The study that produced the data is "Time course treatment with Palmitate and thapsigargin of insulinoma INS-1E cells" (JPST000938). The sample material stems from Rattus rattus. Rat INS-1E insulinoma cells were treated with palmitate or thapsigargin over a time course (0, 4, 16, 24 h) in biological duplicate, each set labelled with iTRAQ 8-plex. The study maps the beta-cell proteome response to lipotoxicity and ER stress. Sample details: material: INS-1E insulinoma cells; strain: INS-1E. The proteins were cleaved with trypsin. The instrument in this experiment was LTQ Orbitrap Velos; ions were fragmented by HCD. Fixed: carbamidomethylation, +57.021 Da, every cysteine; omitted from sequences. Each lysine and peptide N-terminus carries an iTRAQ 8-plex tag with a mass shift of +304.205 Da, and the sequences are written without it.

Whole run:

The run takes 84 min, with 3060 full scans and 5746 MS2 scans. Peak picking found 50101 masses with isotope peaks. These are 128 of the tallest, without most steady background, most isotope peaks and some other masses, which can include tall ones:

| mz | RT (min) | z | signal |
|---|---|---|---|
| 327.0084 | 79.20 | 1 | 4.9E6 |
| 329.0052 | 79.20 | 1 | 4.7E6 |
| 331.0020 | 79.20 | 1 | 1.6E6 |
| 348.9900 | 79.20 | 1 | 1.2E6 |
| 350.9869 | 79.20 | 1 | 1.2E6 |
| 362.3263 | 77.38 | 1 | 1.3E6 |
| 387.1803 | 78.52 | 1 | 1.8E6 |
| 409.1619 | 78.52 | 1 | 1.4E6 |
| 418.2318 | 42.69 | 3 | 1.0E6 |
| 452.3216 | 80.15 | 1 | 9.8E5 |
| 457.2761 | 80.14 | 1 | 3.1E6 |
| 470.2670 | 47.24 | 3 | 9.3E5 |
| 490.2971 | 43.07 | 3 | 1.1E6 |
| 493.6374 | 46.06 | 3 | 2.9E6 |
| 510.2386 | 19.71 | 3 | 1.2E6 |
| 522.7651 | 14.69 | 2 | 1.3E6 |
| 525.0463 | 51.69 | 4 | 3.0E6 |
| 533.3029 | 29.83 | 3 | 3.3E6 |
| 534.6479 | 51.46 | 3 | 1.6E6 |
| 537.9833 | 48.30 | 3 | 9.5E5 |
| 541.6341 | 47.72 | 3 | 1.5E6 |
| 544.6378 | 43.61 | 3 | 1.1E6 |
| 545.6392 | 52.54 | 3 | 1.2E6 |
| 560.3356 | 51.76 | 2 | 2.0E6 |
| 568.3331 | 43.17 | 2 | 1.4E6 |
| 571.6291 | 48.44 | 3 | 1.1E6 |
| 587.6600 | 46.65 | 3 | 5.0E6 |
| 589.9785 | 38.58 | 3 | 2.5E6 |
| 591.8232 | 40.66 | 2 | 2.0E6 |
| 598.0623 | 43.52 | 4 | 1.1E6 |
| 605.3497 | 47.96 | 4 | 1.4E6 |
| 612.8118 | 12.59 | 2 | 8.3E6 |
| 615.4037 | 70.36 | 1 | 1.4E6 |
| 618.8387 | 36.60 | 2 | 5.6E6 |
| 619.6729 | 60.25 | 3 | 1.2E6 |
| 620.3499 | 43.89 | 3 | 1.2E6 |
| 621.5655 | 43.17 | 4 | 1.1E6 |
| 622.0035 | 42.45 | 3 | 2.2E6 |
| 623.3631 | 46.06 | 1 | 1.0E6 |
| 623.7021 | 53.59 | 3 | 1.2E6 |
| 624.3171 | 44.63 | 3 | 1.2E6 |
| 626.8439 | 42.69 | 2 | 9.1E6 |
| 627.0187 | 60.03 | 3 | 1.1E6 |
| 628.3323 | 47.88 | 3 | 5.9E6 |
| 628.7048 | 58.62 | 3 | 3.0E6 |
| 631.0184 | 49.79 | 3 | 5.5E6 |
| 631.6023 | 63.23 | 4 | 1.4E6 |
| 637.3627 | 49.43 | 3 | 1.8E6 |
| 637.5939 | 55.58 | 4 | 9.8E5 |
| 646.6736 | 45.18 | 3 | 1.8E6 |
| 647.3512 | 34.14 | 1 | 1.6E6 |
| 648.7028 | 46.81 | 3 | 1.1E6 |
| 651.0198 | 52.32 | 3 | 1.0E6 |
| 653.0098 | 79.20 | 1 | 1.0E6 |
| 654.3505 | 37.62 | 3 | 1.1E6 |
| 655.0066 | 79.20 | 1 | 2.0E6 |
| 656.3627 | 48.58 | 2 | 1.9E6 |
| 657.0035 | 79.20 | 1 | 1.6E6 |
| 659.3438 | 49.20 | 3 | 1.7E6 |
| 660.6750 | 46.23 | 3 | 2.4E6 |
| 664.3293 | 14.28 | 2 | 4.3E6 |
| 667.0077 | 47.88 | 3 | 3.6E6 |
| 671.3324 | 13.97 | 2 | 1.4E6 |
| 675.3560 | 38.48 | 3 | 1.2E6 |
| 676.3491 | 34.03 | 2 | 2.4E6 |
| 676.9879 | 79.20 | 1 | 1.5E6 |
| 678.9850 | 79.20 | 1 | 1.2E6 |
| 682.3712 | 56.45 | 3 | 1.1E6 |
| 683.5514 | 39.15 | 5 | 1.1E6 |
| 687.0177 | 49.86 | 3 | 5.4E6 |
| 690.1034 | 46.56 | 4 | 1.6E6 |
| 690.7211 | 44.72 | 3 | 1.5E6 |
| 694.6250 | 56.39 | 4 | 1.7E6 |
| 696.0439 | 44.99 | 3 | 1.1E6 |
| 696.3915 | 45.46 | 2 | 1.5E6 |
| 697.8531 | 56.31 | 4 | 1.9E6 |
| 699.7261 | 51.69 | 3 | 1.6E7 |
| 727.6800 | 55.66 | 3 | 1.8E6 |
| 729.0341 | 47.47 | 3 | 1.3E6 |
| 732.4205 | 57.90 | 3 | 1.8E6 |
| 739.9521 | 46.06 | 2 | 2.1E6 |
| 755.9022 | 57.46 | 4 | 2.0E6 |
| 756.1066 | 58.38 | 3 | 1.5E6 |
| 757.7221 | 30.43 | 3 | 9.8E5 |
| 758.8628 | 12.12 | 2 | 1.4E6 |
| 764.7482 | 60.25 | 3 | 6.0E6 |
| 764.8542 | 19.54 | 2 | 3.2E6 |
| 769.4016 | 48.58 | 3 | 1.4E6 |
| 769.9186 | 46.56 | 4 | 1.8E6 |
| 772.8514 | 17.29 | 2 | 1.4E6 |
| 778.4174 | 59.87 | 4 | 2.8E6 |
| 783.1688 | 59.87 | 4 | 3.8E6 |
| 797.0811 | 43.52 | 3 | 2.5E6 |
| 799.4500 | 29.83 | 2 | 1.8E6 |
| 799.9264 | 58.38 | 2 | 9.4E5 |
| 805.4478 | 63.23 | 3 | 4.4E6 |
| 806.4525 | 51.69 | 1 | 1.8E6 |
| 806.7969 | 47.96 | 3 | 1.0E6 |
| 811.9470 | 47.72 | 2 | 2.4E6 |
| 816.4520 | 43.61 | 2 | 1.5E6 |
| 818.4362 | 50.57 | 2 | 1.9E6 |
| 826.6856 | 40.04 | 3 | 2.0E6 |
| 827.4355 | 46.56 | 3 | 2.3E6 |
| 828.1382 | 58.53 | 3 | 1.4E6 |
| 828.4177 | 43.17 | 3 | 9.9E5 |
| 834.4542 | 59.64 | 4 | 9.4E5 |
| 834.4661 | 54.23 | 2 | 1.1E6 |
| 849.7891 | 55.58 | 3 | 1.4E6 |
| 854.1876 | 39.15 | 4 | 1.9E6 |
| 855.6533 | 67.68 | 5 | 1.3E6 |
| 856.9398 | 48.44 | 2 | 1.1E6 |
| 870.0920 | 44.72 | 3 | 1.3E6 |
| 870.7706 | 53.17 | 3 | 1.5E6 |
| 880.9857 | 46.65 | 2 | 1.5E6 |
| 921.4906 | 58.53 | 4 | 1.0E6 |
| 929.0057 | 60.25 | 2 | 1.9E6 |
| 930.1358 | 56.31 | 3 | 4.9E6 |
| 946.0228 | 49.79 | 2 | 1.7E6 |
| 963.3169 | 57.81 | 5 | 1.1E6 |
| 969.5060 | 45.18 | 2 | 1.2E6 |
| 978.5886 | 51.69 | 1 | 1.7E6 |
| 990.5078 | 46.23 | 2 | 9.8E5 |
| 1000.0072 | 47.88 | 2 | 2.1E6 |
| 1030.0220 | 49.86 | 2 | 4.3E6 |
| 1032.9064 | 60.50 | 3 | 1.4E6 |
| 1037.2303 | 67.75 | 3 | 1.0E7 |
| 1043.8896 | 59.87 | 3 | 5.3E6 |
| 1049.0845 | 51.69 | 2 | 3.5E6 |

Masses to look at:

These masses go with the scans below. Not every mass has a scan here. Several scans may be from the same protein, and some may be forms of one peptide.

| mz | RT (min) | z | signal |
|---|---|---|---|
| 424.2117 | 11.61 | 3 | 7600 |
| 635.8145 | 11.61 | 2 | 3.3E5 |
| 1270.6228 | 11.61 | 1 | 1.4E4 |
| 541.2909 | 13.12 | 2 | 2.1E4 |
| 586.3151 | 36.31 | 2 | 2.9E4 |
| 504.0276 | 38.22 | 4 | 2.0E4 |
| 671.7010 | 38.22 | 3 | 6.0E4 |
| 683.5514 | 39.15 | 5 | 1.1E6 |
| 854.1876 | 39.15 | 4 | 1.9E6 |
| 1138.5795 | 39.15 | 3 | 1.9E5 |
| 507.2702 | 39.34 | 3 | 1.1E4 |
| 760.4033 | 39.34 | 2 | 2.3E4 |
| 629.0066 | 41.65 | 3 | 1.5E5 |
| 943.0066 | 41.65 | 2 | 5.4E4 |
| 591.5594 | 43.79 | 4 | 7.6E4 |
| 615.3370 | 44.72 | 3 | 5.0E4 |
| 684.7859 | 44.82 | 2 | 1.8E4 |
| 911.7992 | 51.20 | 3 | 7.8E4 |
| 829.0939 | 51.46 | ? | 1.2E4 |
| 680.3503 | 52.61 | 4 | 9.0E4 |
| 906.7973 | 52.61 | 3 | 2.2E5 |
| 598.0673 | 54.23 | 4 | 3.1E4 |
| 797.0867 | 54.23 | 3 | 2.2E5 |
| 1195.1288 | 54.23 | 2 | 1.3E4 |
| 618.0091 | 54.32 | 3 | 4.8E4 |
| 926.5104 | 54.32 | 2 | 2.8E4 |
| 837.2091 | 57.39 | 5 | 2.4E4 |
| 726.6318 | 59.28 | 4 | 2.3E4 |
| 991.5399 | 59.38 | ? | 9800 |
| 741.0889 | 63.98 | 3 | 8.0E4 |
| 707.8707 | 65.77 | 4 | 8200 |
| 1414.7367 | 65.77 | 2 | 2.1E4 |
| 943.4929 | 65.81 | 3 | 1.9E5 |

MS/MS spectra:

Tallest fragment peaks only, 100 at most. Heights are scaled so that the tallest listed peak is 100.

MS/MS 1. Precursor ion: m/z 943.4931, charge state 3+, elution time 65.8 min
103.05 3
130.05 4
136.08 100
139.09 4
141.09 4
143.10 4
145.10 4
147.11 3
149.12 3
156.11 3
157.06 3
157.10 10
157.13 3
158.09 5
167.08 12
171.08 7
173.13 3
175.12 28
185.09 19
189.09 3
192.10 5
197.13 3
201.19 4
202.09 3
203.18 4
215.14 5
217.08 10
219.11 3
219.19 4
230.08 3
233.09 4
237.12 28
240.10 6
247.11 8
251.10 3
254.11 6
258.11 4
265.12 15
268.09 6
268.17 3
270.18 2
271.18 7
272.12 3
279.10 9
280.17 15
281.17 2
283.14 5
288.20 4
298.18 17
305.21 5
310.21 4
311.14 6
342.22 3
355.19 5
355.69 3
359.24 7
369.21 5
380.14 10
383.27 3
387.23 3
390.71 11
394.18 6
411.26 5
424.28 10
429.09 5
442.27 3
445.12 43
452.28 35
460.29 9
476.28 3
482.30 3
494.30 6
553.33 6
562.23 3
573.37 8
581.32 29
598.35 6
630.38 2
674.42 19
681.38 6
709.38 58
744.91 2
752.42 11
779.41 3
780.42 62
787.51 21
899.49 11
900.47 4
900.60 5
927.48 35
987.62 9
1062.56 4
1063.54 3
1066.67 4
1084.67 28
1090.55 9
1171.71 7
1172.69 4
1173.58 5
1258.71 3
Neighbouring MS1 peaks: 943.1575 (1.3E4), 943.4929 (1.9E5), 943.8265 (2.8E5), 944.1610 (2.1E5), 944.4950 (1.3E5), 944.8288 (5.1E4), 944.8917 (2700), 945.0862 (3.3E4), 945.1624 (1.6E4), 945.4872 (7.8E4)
Candidates, best first:
- FEQAFYTYDTSSPSILTLTAIR (0.99)
Explained peaks: 136.08 [immonium Y], 157.10 [SP-CO internal], 158.09 [y1-NH3], 167.08 [SP-H2O internal], 171.08 [TS-H2O internal], 175.12 [y1], 185.09 [SP internal], 189.09 [TS internal], 197.13 [LT-H2O internal], 215.14 [LT internal], 217.08 [DT internal], 219.11 [AF internal], 237.12 [YT-CO internal], 240.10 [EQ-H2O internal], 247.11 [YT-H2O internal], 251.10 [YD-CO internal], 254.11 [SSP-H2O internal], 258.11 [EQ internal], 265.12 [YT internal], 271.18 [y2-NH3], 272.12 [SSP internal], 279.10 [YD internal], 280.17 [PSI-H2O internal], 281.17 [PSI-H2O internal iso1], 283.14 [FY-CO internal], 288.20 [y2], 298.18 [PSI internal], 305.21 [tag ion], 311.14 [FY internal], 342.22 [y3-NH3], 359.24 [y3], 380.14 [TYD internal], 387.23 [TLTA internal], 411.26 [PSIL internal], 424.28 [a1], 442.27 [y4-H2O], 452.28 [b1], 460.29 [y4], 553.33 [a2], 573.37 [y5], 581.32 [b2], 674.42 [y6], 681.38 [a3], 709.38 [b3], 752.42 [a4], 780.42 [b4], 787.51 [y7], 899.49 [a5], 900.60 [y8], 927.48 [b5], 987.62 [y9], 1062.56 [a6], 1063.54 [a6 iso1], 1066.67 [y10-H2O], 1084.67 [y10], 1090.55 [b6], 1171.71 [y11], 1173.58 [b7-H2O], 1258.71 [y12]

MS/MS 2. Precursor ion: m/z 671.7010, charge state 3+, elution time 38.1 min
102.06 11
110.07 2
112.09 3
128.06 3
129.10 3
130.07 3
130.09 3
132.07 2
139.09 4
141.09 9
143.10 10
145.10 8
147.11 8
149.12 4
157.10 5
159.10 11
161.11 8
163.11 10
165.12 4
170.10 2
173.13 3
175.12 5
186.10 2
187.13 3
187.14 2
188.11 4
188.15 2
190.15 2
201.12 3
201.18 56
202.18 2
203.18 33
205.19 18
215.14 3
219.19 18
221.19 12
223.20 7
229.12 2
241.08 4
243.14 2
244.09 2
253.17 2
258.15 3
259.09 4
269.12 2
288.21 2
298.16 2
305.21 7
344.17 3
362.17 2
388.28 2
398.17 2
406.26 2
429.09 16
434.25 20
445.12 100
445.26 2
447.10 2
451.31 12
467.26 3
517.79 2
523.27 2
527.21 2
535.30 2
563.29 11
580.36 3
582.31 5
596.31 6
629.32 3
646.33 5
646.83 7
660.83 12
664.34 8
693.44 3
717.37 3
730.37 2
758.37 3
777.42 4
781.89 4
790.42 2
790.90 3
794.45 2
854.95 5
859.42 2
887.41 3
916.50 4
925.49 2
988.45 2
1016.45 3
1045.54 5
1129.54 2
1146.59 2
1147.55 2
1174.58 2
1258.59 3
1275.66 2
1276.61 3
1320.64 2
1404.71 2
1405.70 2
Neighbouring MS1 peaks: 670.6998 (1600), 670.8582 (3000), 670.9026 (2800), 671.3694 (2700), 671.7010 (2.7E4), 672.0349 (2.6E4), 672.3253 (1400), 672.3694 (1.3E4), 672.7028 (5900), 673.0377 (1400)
Candidates, best first:
- EETLREEELEK (0.99)
Explained peaks: 102.06 [immonium E], 112.09 [immonium R-NH3], 305.21 [tag ion], 406.26 [a1], 434.25 [b1], 451.31 [y1], 467.26 [b5++], 523.27 [b6-NH3++], 535.30 [a2], 563.29 [b2], 580.36 [y2], 596.31 [b7++], 646.33 [b3-H2O], 660.83 [b8++], 664.34 [b3], 693.44 [y3], 717.37 [b9++], 777.42 [b4], 781.89 [b10++], 790.42 [y10++], 916.50 [b5-NH3], 1045.54 [b6-NH3], 1174.58 [b7-NH3], 1320.64 [b8]

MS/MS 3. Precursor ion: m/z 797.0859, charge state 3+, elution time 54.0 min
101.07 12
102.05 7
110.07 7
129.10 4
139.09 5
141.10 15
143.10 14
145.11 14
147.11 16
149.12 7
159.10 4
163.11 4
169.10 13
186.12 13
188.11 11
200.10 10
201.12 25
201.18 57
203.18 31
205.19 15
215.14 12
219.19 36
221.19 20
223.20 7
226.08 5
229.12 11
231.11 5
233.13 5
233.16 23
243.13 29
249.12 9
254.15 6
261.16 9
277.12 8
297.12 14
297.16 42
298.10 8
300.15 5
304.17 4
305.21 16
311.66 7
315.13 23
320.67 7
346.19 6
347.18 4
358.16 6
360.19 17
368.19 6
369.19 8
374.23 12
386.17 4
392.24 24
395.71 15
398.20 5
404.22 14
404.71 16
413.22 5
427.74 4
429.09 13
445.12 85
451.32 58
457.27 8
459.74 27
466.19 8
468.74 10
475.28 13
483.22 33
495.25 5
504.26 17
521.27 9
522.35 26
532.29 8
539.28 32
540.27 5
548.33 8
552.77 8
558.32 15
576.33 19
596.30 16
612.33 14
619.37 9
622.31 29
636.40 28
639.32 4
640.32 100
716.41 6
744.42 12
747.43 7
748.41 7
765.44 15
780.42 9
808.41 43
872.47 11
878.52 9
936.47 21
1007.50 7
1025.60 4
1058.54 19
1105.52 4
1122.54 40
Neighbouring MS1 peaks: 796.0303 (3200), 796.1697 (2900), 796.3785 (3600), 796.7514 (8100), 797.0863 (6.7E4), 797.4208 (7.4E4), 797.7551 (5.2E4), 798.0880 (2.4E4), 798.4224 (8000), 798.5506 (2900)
Candidates, best first:
- SM[Oxidation]TPAQADLEFLENAK (0.99)
Explained peaks: 101.07 [immonium Q], 102.05 [immonium E], 297.16 [PAQ internal], 300.15 [ADL internal], 305.21 [tag ion], 315.13 [QAD internal], 358.16 [DLE internal], 368.19 [PAQA internal], 386.17 [AQAD internal], 392.24 [b1], 398.20 [TPAQ internal], 451.32 [y1], 475.28 [b2-CH4SO], 483.22 [PAQAD internal], 521.27 [b2-H2O], 522.35 [y2], 539.28 [b2], 540.27 [b2 iso1], 576.33 [b3-CH4SO], 596.30 [PAQADL internal], 612.33 [a3], 619.37 [y3-NH3], 622.31 [b3-H2O], 636.40 [y3], 640.32 [b3], 744.42 [b5-CH4SO], 747.43 [y4-H2O], 748.41 [y4-NH3], 765.44 [y4], 780.42 [a5], 808.41 [b5], 872.47 [b6-CH4SO], 878.52 [y5], 936.47 [b6], 1007.50 [b7], 1025.60 [y6], 1058.54 [b8-CH4SO], 1122.54 [b8]

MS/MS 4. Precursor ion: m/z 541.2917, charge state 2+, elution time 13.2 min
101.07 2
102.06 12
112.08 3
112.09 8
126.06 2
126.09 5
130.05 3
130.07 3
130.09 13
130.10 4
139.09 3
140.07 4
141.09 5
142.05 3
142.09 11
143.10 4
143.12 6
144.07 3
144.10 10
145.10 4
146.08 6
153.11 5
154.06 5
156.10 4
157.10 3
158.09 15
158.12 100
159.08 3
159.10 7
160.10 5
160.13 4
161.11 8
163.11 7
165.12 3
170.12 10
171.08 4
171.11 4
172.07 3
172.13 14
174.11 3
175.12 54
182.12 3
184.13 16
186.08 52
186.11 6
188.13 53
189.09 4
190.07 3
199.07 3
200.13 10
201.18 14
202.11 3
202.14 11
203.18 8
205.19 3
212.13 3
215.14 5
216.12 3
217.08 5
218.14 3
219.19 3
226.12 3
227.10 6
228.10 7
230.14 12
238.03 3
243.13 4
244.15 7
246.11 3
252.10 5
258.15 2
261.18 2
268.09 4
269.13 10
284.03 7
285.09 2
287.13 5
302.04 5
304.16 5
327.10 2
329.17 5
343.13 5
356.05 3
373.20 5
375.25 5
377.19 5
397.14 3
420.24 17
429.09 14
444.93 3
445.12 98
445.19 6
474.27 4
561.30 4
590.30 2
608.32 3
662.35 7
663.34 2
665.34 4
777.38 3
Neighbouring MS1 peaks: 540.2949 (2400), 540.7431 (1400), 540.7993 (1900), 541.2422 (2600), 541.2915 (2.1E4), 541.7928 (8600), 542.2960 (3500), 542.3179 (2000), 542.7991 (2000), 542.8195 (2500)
Candidates, best first:
- DTSGLER (0.90)
Explained peaks: 102.06 [immonium E], 112.09 [immonium R-NH3], 158.09 [y1-NH3], 175.12 [y1], 287.13 [y2-NH3], 304.16 [y2], 420.24 [b1], 474.27 [y4], 561.30 [y5], 590.30 [b3-H2O], 608.32 [b3], 662.35 [y6], 665.34 [b4]

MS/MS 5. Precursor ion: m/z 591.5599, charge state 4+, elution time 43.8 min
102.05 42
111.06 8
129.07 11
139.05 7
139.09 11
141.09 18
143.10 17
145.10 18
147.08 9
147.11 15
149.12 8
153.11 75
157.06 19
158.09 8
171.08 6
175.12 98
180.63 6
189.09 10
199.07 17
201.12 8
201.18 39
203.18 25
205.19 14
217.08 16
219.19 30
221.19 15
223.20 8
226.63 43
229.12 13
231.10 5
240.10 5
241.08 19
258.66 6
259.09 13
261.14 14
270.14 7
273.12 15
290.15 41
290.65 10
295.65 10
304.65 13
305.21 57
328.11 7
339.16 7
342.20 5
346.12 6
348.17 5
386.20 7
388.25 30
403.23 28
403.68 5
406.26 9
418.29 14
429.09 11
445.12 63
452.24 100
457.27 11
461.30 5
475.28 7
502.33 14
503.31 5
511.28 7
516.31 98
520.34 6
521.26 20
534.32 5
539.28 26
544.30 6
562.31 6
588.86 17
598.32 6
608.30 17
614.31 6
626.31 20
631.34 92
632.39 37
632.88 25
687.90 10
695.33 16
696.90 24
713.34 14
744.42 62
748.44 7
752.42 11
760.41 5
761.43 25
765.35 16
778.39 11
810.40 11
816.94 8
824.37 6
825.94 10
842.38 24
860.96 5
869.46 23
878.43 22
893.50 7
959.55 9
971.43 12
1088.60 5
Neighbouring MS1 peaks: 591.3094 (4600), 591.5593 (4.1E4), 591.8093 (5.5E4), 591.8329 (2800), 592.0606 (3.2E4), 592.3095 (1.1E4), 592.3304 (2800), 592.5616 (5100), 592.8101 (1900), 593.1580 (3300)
Candidates, best first:
- M[Oxidation]SSSEEESKIDLLDR (0.99)
Explained peaks: 102.05 [immonium E], 158.09 [y1-NH3], 175.12 [y1], 189.09 [SE-CO internal], 199.07 [SE-H2O internal], 201.12 [ID-CO internal], 217.08 [SE internal], 229.12 [ID internal], 231.10 [EE-CO internal], 241.08 [EE-H2O internal], 258.66 [y4++], 259.09 [EE internal], 273.12 [y2-NH3], 290.15 [y2], 305.21 [tag ion], 328.11 [SEE-H2O internal], 342.20 [IDL internal], 346.12 [SEE internal], 386.20 [y3-NH3], 403.23 [y3], 452.24 [b1], 475.28 [b2-CH4SO], 502.33 [SK-H2O internal], 511.28 [a2], 516.31 [y4], 520.34 [SK internal], 521.26 [b2-H2O], 539.28 [b2], 562.31 [b3-CH4SO], 588.86 [y7++], 598.32 [a3], 608.30 [b3-H2O], 614.31 [y5-NH3], 626.31 [b3], 631.34 [y5], 687.90 [y9-H2O++], 695.33 [b4-H2O], 696.90 [y9++], 713.34 [b4], 744.42 [y6], 748.44 [SKID internal], 752.42 [y10-H2O++], 761.43 [y10++], 778.39 [b5-CH4SO], 810.40 [b9++], 816.94 [y11-H2O++], 824.37 [b5-H2O], 825.94 [y11++], 842.38 [b5], 860.96 [y12-NH3++], 869.46 [y12++], 971.43 [b6]

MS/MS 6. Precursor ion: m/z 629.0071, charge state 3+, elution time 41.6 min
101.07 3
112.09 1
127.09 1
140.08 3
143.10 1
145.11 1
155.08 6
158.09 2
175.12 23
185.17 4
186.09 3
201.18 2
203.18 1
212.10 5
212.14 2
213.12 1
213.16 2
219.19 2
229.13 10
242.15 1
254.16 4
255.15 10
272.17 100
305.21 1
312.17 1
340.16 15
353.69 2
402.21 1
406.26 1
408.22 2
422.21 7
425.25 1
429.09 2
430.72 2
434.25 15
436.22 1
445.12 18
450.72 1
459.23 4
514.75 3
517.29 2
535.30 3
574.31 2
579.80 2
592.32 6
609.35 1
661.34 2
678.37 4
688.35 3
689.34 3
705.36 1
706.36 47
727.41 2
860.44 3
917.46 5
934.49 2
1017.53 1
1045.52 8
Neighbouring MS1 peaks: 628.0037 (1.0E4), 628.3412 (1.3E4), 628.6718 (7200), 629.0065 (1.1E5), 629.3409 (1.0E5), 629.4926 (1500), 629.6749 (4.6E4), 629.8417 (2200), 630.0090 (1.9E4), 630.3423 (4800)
Candidates, best first:
- ETGNPGGQLVLAGDPR (0.99)
Explained peaks: 101.07 [immonium Q], 112.09 [immonium R-NH3], 127.09 [PG-CO internal], 155.08 [PG internal], 158.09 [y1-NH3], 175.12 [y1], 185.17 [LV-CO internal], 186.09 [GQ internal], 212.10 [NP internal], 213.16 [LV internal], 242.15 [QL internal], 254.16 [y2-H2O], 255.15 [y2-NH3], 272.17 [y2], 305.21 [tag ion], 340.16 [PGGQ internal], 406.26 [a1], 434.25 [b1], 517.29 [b2-H2O], 535.30 [b2], 574.31 [b3-H2O], 592.32 [b3], 678.37 [a4], 688.35 [b4-H2O], 689.34 [b4-NH3], 706.36 [b4], 727.41 [y7], 860.44 [b6], 917.46 [b7], 1017.53 [a8], 1045.52 [b8]

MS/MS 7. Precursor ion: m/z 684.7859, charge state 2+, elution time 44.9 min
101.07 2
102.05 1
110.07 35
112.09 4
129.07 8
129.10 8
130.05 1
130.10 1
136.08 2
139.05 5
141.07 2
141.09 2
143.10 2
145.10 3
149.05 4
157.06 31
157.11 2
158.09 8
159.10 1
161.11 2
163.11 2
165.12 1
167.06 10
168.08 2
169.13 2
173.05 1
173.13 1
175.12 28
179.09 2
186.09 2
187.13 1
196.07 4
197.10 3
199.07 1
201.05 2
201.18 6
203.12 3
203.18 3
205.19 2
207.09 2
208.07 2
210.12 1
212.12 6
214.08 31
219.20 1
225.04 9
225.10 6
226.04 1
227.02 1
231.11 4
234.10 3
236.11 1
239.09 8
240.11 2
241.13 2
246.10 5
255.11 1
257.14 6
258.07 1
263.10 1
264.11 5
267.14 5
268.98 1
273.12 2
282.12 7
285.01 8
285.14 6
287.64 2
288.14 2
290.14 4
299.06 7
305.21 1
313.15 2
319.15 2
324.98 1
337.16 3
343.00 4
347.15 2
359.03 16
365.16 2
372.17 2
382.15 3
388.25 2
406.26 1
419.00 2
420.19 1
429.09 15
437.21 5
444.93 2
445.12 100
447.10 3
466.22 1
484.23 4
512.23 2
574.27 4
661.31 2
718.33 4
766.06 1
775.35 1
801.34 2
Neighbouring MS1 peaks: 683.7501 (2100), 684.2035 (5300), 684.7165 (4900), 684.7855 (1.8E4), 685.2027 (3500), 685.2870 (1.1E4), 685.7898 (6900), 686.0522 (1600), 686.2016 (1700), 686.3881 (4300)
Candidates, best first: no peptide assigned

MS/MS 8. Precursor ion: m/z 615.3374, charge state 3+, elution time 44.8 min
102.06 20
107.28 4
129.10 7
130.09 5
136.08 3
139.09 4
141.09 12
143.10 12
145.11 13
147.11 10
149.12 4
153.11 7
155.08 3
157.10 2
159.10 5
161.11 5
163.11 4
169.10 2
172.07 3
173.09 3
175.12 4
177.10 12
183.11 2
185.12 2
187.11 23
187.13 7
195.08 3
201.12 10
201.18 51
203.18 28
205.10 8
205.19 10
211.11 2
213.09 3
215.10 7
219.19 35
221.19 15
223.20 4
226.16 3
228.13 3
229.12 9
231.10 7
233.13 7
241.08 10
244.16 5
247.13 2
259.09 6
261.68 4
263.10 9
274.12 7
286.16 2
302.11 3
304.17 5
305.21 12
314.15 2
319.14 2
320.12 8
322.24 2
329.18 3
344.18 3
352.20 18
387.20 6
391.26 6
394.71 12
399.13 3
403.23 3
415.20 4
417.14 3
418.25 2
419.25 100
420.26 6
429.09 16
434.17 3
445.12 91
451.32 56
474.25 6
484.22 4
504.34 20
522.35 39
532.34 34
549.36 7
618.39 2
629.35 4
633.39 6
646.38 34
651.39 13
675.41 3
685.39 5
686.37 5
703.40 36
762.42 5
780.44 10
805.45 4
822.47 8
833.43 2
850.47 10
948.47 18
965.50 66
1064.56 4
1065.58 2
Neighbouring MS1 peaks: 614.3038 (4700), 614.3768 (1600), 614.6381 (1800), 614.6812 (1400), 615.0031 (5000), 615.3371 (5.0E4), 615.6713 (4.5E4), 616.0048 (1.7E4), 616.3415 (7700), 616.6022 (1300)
Candidates, best first:
- NLNGFDVEEAK (0.99)
Explained peaks: 102.06 [immonium E], 172.07 [NG internal], 177.10 [GF-CO internal], 187.11 [DV-CO internal], 201.12 [VE-CO internal], 205.10 [GF internal], 211.11 [VE-H2O internal], 215.10 [DV internal], 226.16 [y1++], 228.13 [LN internal], 229.12 [VE internal], 231.10 [EE-CO internal], 241.08 [EE-H2O internal], 259.09 [EE internal], 261.68 [y2++], 263.10 [FD internal], 305.21 [tag ion], 319.14 [NGF internal], 320.12 [GFD internal], 391.26 [a1], 419.25 [b1], 420.26 [b1 iso1], 434.17 [NGFD internal], 451.32 [y1], 504.34 [a2], 522.35 [y2], 532.34 [b2], 618.39 [a3], 629.35 [b3-NH3], 633.39 [y3-H2O], 646.38 [b3], 651.39 [y3], 675.41 [a4], 685.39 [b4-H2O], 686.37 [b4-NH3], 703.40 [b4], 762.42 [y4-H2O], 780.44 [y4], 822.47 [a5], 833.43 [b5-NH3], 850.47 [b5], 948.47 [b6-NH3], 965.50 [b6], 1064.56 [b7], 1065.58 [b7 iso1]

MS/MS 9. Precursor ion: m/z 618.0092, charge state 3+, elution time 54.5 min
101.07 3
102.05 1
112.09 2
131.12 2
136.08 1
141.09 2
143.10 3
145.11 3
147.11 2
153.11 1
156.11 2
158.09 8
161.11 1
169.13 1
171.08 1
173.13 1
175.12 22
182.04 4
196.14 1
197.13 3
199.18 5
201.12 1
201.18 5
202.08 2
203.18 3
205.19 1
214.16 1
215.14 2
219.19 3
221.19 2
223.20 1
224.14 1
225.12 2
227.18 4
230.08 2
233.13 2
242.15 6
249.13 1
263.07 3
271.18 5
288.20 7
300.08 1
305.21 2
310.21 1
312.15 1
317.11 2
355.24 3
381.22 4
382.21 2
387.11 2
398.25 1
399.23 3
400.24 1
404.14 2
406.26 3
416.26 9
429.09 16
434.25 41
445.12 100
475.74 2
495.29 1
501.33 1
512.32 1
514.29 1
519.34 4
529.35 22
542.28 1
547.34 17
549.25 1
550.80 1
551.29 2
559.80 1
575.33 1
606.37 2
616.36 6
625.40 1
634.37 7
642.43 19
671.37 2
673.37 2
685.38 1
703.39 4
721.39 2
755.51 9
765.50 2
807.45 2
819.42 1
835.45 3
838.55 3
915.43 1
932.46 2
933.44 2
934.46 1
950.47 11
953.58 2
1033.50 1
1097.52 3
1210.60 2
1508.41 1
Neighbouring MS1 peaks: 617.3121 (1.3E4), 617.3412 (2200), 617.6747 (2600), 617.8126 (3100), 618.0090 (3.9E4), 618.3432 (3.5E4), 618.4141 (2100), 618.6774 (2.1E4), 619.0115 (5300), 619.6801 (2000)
Candidates, best first:
- ELSSNDM[Oxidation]LLLQLR (0.99)
Explained peaks: 101.07 [immonium Q], 102.05 [immonium E], 112.09 [immonium R-NH3], 158.09 [y1-NH3], 173.13 [LS-CO internal], 175.12 [y1], 199.18 [LL-CO internal], 201.12 [LS internal], 202.08 [SN internal], 214.16 [LQ-CO internal], 227.18 [LL internal], 230.08 [ND internal], 242.15 [LQ internal], 263.07 [DM[Oxidation] internal], 271.18 [y2-NH3], 288.20 [y2], 305.21 [tag ion], 317.11 [SND internal], 355.24 [LLQ internal], 398.25 [y3-H2O], 399.23 [y3-NH3], 400.24 [y3-NH3 iso1], 404.14 [SSND internal], 406.26 [a1], 416.26 [y3], 434.25 [b1], 512.32 [y4-NH3], 519.34 [a2], 529.35 [y4], 547.34 [b2], 606.37 [a3], 616.36 [b3-H2O], 625.40 [y5-NH3], 634.37 [b3], 642.43 [y5], 703.39 [b4-H2O], 721.39 [b4], 755.51 [y6], 807.45 [a5], 835.45 [b5], 838.55 [y7-CH4SO], 932.46 [b6-H2O], 933.44 [b6-NH3], 950.47 [b6], 953.58 [y8-CH4SO], 1033.50 [b7-CH4SO], 1097.52 [b7], 1210.60 [b8]

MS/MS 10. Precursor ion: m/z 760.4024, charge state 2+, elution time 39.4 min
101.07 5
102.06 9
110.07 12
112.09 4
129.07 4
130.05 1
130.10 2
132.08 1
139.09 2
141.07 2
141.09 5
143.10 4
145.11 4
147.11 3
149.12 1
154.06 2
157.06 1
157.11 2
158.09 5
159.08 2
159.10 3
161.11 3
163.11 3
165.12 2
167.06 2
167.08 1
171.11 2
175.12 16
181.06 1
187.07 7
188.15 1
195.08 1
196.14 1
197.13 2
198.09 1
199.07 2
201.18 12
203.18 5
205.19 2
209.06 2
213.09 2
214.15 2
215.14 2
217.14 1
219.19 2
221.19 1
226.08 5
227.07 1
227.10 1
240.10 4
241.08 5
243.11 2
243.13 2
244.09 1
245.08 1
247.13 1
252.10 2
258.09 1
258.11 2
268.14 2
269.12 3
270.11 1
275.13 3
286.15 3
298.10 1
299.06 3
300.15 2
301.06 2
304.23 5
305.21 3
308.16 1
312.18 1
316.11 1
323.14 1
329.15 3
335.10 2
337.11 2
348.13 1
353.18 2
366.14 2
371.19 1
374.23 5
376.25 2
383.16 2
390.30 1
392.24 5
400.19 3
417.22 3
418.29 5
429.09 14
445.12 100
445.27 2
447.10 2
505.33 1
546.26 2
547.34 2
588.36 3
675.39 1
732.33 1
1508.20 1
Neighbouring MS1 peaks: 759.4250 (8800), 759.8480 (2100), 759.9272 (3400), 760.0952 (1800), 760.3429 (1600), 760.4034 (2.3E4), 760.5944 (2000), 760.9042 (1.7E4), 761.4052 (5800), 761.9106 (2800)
Candidates, best first:
- LEQLGEENQR (0.90)
Explained peaks: 101.07 [immonium Q], 102.06 [immonium E], 112.09 [immonium R-NH3], 157.11 [y1-H2O], 158.09 [y1-NH3], 175.12 [y1], 286.15 [y2-NH3], 305.21 [tag ion], 329.15 [y5-H2O++], 390.30 [a1], 400.19 [y3-NH3], 417.22 [y3], 418.29 [b1], 546.26 [y4], 547.34 [b2], 675.39 [b3], 732.33 [y6]

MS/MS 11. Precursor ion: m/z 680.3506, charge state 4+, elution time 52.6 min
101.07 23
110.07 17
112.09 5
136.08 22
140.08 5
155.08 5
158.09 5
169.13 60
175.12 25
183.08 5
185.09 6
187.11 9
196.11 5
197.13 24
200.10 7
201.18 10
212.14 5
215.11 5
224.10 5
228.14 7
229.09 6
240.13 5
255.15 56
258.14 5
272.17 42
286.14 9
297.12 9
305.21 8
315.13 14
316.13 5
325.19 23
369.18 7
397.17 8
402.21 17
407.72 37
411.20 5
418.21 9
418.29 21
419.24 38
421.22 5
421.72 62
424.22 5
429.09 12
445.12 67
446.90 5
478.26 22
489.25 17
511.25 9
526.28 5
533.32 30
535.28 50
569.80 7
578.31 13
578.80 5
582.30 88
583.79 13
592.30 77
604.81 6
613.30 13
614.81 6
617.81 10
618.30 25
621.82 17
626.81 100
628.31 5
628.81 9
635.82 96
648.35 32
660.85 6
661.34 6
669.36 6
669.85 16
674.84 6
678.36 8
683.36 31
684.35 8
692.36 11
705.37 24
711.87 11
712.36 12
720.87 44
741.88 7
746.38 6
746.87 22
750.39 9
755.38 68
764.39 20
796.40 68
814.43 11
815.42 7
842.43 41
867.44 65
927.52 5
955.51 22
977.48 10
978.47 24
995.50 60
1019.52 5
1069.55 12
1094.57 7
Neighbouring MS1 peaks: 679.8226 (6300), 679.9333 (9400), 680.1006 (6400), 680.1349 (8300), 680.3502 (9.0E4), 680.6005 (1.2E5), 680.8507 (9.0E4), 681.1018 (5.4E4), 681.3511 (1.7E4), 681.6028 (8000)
Candidates, best first:
- LDDGHLNNSLGSPVQADVYFPR (0.99)
Explained peaks: 101.07 [immonium Q], 110.07 [immonium H], 112.09 [immonium R-NH3], 136.08 [immonium Y], 158.09 [y1-NH3], 169.13 [PV-CO internal], 175.12 [y1], 185.09 [SP internal], 187.11 [DV-CO internal], 197.13 [PV internal], 200.10 [QA internal], 215.11 [DV internal], 228.14 [LN internal], 229.09 [NN internal], 240.13 [SLG-H2O internal], 255.15 [y2-NH3], 258.14 [SLG internal], 272.17 [y2], 286.14 [ADV internal], 305.21 [tag ion], 315.13 [QAD internal], 316.13 [NNS internal], 325.19 [PVQ internal], 402.21 [y3-NH3], 418.29 [b1], 419.24 [y3], 421.72 [b5++], 478.26 [b6++], 489.25 [y8-H2O++], 511.25 [PVQAD internal], 526.28 [b7-H2O++], 533.32 [b2], 535.28 [b7++], 582.30 [y4], 583.79 [b8-NH3++], 592.30 [b8++], 626.81 [b9-H2O++], 635.82 [b9++], 648.35 [b3], 683.36 [b10-H2O++], 692.36 [b10++], 705.37 [b4], 711.87 [b11-H2O++], 712.36 [b11-NH3++], 720.87 [b11++], 755.38 [b12-H2O++], 764.39 [b12++], 796.40 [y6], 814.43 [a5], 815.42 [a5 iso1], 842.43 [b5], 867.44 [y7], 927.52 [a6], 955.51 [b6], 977.48 [y8-H2O], 978.47 [y8-NH3], 995.50 [y8], 1019.52 [b17++], 1069.55 [b7], 1094.57 [y9]

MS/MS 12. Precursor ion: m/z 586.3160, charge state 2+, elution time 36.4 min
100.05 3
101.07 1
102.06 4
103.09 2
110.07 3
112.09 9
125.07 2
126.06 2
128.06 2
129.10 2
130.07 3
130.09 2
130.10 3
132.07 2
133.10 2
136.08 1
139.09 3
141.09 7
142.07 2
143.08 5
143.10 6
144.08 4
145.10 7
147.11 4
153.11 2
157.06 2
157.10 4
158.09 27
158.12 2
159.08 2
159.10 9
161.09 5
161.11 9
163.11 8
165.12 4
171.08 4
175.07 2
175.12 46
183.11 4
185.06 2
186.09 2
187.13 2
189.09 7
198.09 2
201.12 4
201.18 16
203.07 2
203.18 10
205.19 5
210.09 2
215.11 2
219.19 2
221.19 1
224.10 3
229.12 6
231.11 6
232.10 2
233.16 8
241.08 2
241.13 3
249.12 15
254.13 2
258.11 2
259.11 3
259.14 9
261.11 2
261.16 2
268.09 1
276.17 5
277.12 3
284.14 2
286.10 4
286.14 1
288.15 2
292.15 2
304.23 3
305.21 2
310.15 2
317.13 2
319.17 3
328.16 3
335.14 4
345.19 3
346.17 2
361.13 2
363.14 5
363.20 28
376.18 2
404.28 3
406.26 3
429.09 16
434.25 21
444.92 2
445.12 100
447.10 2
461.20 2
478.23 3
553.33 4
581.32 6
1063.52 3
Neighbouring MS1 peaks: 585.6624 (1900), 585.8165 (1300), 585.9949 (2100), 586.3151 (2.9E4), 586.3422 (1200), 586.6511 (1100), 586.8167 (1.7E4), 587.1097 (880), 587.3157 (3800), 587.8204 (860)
Candidates, best first:
- EFLDSTR (0.99)
Explained peaks: 102.06 [immonium E], 112.09 [immonium R-NH3], 158.09 [y1-NH3], 175.12 [y1], 259.14 [y2-NH3], 276.17 [y2], 305.21 [tag ion], 345.19 [y3-H2O], 346.17 [y3-NH3], 363.20 [y3], 376.18 [FLD internal], 406.26 [a1], 434.25 [b1], 461.20 [y4-NH3], 478.23 [y4], 553.33 [a2], 581.32 [b2]

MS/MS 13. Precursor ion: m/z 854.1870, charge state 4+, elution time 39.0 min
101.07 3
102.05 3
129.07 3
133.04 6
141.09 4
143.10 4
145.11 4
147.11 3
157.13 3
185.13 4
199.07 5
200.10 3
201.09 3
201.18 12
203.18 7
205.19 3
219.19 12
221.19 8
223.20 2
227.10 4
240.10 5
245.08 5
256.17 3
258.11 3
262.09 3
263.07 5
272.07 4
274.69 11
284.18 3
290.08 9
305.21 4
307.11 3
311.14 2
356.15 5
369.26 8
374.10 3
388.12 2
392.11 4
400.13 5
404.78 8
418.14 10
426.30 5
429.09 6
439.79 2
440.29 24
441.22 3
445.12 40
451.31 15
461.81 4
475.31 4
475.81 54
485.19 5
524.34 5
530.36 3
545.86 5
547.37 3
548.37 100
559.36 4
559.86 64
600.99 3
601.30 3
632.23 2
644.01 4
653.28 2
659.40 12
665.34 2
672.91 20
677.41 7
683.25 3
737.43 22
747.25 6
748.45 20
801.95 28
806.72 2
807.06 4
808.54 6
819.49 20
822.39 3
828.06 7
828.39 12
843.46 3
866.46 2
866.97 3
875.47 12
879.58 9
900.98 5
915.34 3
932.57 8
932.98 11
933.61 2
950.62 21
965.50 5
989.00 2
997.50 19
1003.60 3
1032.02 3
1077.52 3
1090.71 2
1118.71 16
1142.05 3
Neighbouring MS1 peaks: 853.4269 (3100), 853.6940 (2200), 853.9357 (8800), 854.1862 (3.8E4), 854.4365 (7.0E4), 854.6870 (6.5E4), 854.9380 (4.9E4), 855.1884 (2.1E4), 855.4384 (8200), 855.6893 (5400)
Candidates, best first:
- KAAAPAPEEEM[Oxidation]DECEQALAAEPK (0.99)
Explained peaks: 101.07 [immonium Q], 102.05 [immonium E], 133.04 [immonium C(cam)], 157.13 [AL-CO internal], 185.13 [AL internal], 200.10 [QA internal], 201.09 [AE internal], 227.10 [PE internal], 240.10 [EQ-H2O internal], 245.08 [DE internal], 256.17 [ALA internal], 258.11 [EQ internal], 262.09 [EC-CO internal], 263.07 [M[Oxidation]D internal], 272.07 [EC-H2O internal], 274.69 [y2++], 290.08 [EC internal], 305.21 [tag ion], 356.15 [PEE internal], 369.26 [b1++], 374.10 [EM[Oxidation]D-H2O internal], 392.11 [EM[Oxidation]D internal], 400.13 [CEQ-H2O internal], 404.78 [b2++], 418.14 [CEQ internal], 440.29 [b3++], 451.31 [y1], 475.81 [b4++], 485.19 [PEEE internal], 524.34 [b5++], 530.36 [y2-H2O], 548.37 [y2], 559.86 [b6++], 632.23 [PEEEM[Oxidation] internal], 653.28 [PAPEEE internal], 659.40 [y3-H2O], 672.91 [b8++], 677.41 [y3], 737.43 [b9++], 747.25 [PEEEM[Oxidation]D internal], 748.45 [y4], 801.95 [b10++], 808.54 [b2], 819.49 [y5], 866.46 [b11-H2O++], 866.97 [b11-H2O++ iso1], 875.47 [b11++], 879.58 [b3], 932.57 [y6], 932.98 [b12++], 950.62 [b4], 997.50 [b13++], 1003.60 [y7], 1077.52 [b14++], 1090.71 [a6], 1118.71 [b6]

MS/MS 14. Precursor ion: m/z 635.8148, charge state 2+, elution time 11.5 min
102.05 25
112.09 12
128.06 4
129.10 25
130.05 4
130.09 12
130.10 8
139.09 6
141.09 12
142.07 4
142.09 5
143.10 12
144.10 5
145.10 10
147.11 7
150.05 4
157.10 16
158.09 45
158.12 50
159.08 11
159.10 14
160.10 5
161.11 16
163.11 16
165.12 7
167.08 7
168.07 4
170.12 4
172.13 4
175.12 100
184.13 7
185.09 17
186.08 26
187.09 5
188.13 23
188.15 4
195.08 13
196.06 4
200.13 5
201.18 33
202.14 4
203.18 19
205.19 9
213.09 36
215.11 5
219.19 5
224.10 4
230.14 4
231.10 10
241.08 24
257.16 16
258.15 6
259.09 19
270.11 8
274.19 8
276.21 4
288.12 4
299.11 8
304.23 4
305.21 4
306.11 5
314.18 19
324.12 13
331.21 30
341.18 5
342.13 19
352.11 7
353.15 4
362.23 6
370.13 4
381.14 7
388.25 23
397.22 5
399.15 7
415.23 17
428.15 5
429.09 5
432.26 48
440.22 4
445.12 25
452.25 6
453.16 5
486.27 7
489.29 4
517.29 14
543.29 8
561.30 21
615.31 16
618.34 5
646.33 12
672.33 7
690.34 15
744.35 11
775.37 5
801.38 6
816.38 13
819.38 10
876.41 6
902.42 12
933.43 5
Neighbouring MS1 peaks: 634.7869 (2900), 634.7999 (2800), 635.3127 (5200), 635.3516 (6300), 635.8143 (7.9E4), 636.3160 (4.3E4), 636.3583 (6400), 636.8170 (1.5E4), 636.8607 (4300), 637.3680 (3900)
Candidates, best first:
- M[Oxidation]EEETGVR (0.99)
Explained peaks: 102.05 [immonium E], 112.09 [immonium R-NH3], 158.09 [y1-NH3], 175.12 [y1], 257.16 [y2-NH3], 258.15 [TGV internal], 270.11 [ETG-H2O internal], 274.19 [y2], 288.12 [ETG internal], 305.21 [tag ion], 314.18 [y3-NH3], 331.21 [y3], 415.23 [y4-NH3], 432.26 [y4], 452.25 [b1], 517.29 [b2-CH4SO], 543.29 [y5-H2O], 561.30 [y5], 646.33 [b3-CH4SO], 672.33 [y6-H2O], 690.34 [y6], 775.37 [b4-CH4SO], 801.38 [y7-H2O], 819.38 [y7]

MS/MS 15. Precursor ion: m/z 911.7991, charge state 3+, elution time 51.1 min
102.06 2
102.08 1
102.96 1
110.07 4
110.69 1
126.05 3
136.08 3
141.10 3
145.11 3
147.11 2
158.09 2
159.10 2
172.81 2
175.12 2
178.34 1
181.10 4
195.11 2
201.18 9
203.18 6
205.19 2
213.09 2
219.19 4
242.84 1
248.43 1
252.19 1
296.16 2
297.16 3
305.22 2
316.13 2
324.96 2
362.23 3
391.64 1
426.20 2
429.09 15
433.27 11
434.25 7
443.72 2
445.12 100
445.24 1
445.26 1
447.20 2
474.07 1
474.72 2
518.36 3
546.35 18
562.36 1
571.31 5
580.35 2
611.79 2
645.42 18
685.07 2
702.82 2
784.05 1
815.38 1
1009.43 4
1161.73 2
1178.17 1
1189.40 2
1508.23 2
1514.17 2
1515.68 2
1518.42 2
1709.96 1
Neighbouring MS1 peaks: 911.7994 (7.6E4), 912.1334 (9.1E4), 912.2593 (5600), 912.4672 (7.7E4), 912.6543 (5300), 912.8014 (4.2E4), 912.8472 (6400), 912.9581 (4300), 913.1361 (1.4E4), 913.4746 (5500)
Candidates, best first: unidentified

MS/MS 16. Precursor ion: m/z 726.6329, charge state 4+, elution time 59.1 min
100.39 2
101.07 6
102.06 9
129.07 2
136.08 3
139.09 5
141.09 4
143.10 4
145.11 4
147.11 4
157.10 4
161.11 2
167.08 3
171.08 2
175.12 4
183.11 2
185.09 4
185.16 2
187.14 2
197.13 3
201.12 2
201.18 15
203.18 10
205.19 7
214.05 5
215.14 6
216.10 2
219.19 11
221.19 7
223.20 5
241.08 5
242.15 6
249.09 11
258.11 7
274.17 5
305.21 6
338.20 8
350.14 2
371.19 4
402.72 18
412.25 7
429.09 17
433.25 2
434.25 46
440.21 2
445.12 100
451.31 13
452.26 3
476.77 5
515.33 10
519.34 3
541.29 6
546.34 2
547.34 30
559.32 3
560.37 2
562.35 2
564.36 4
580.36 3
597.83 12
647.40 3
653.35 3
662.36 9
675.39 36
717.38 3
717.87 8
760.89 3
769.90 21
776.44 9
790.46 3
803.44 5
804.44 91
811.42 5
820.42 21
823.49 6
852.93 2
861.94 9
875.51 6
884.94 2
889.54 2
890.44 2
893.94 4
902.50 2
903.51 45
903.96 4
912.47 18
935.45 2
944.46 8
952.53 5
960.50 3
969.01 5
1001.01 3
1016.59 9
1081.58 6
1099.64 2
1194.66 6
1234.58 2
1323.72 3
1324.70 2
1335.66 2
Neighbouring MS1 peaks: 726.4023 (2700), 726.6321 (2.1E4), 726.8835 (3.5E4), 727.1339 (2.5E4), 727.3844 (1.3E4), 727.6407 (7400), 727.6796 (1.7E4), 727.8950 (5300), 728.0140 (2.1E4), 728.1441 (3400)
Candidates, best first:
- ELQEVITM[Oxidation]TSQELEESREK (0.99)
Explained peaks: 101.07 [immonium Q], 102.06 [immonium E], 187.14 [IT-CO internal], 197.13 [IT-H2O internal], 215.14 [IT internal], 216.10 [SQ internal], 242.15 [LQ internal], 249.09 [TM[Oxidation] internal], 258.11 [QE internal], 305.21 [tag ion], 350.14 [TM[Oxidation]T internal], 371.19 [LQE internal], 412.25 [y4++], 434.25 [b1], 451.31 [y1], 476.77 [y5++], 519.34 [a2], 541.29 [y6++], 547.34 [b2], 562.35 [y2-H2O], 580.36 [y2], 597.83 [y7++], 647.40 [a3], 653.35 [y8-H2O++], 662.36 [y8++], 675.39 [b3], 717.38 [y9-H2O++], 717.87 [y9-NH3++], 760.89 [y10-H2O++], 769.90 [y10++], 776.44 [a4], 804.44 [b4], 811.42 [y11-H2O++], 820.42 [y11++], 823.49 [y4], 861.94 [y12-CH4SO++], 875.51 [a5], 884.94 [y12-H2O++], 893.94 [y12++], 903.51 [b5], 912.47 [y13-CH4SO++], 935.45 [y13-H2O++], 944.46 [y13++], 952.53 [y5], 969.01 [y14-CH4SO++], 1001.01 [y14++], 1016.59 [b6], 1081.58 [y6], 1194.66 [y7]

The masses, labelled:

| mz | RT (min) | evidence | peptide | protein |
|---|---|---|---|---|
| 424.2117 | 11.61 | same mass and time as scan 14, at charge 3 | M[Oxidation]EEETGVR | Pnn |
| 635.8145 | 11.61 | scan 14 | M[Oxidation]EEETGVR | Pnn |
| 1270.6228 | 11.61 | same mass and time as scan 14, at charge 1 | M[Oxidation]EEETGVR | Pnn |
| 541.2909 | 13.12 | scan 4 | DTSGLER | Pnn |
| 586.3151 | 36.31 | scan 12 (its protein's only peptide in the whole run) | EFLDSTR | Pml (rests on one peptide) |
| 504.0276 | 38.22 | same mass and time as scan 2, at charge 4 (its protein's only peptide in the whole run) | EETLREEELEK | Mrps25 (rests on one peptide) |
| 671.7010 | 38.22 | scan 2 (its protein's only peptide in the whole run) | EETLREEELEK | Mrps25 (rests on one peptide) |
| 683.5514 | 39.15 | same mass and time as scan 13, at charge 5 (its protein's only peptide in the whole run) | KAAAPAPEEEM[Oxidation]DECEQALAAEPK | Eef1g (rests on one peptide) |
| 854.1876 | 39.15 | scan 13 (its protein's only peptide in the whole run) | KAAAPAPEEEM[Oxidation]DECEQALAAEPK | Eef1g (rests on one peptide) |
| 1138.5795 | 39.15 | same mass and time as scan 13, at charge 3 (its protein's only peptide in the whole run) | KAAAPAPEEEM[Oxidation]DECEQALAAEPK | Eef1g (rests on one peptide) |
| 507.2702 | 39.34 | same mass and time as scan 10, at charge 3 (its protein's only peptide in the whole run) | LEQLGEENQR | Dlg5 (rests on one peptide) |
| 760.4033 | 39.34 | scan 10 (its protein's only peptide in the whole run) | LEQLGEENQR | Dlg5 (rests on one peptide) |
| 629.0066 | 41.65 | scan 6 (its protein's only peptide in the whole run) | ETGNPGGQLVLAGDPR | Mov10 (rests on one peptide) |
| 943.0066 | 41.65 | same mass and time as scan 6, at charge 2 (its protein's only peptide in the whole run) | ETGNPGGQLVLAGDPR | Mov10 (rests on one peptide) |
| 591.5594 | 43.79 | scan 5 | M[Oxidation]SSSEEESKIDLLDR | Yars1 |
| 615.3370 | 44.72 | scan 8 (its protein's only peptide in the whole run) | NLNGFDVEEAK | Cdc20 (rests on one peptide) |
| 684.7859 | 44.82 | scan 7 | no label | - |
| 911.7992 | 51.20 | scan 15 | no label | - |
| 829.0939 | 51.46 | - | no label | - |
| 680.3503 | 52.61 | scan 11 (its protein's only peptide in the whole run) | LDDGHLNNSLGSPVQADVYFPR | Lgalsl (rests on one peptide) |
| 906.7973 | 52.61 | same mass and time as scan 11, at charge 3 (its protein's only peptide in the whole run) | LDDGHLNNSLGSPVQADVYFPR | Lgalsl (rests on one peptide) |
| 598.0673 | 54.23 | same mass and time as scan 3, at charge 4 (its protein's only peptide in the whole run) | SM[Oxidation]TPAQADLEFLENAK | Epb41 (rests on one peptide) |
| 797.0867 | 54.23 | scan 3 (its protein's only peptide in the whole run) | SM[Oxidation]TPAQADLEFLENAK | Epb41 (rests on one peptide) |
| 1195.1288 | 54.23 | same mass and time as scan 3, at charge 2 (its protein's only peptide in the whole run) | SM[Oxidation]TPAQADLEFLENAK | Epb41 (rests on one peptide) |
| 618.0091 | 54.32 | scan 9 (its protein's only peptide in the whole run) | ELSSNDM[Oxidation]LLLQLR | Arl14ep (rests on one peptide) |
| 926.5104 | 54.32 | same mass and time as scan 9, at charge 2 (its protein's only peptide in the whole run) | ELSSNDM[Oxidation]LLLQLR | Arl14ep (rests on one peptide) |
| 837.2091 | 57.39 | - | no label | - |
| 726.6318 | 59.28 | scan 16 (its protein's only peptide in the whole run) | ELQEVITM[Oxidation]TSQELEESREK | Golga3 (rests on one peptide) |
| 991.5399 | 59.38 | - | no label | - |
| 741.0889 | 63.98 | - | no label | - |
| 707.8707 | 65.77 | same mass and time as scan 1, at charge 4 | FEQAFYTYDTSSPSILTLTAIR | Nomo1 |
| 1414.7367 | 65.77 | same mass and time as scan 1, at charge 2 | FEQAFYTYDTSSPSILTLTAIR | Nomo1 |
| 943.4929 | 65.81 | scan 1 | FEQAFYTYDTSSPSILTLTAIR | Nomo1 |

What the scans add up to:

- Scans 4 and 14: 2 peptides of Pinin (Pnn, D3ZAY8, Rattus norvegicus). These scans cover residues 365-372 and 668-674 of its 729 residues.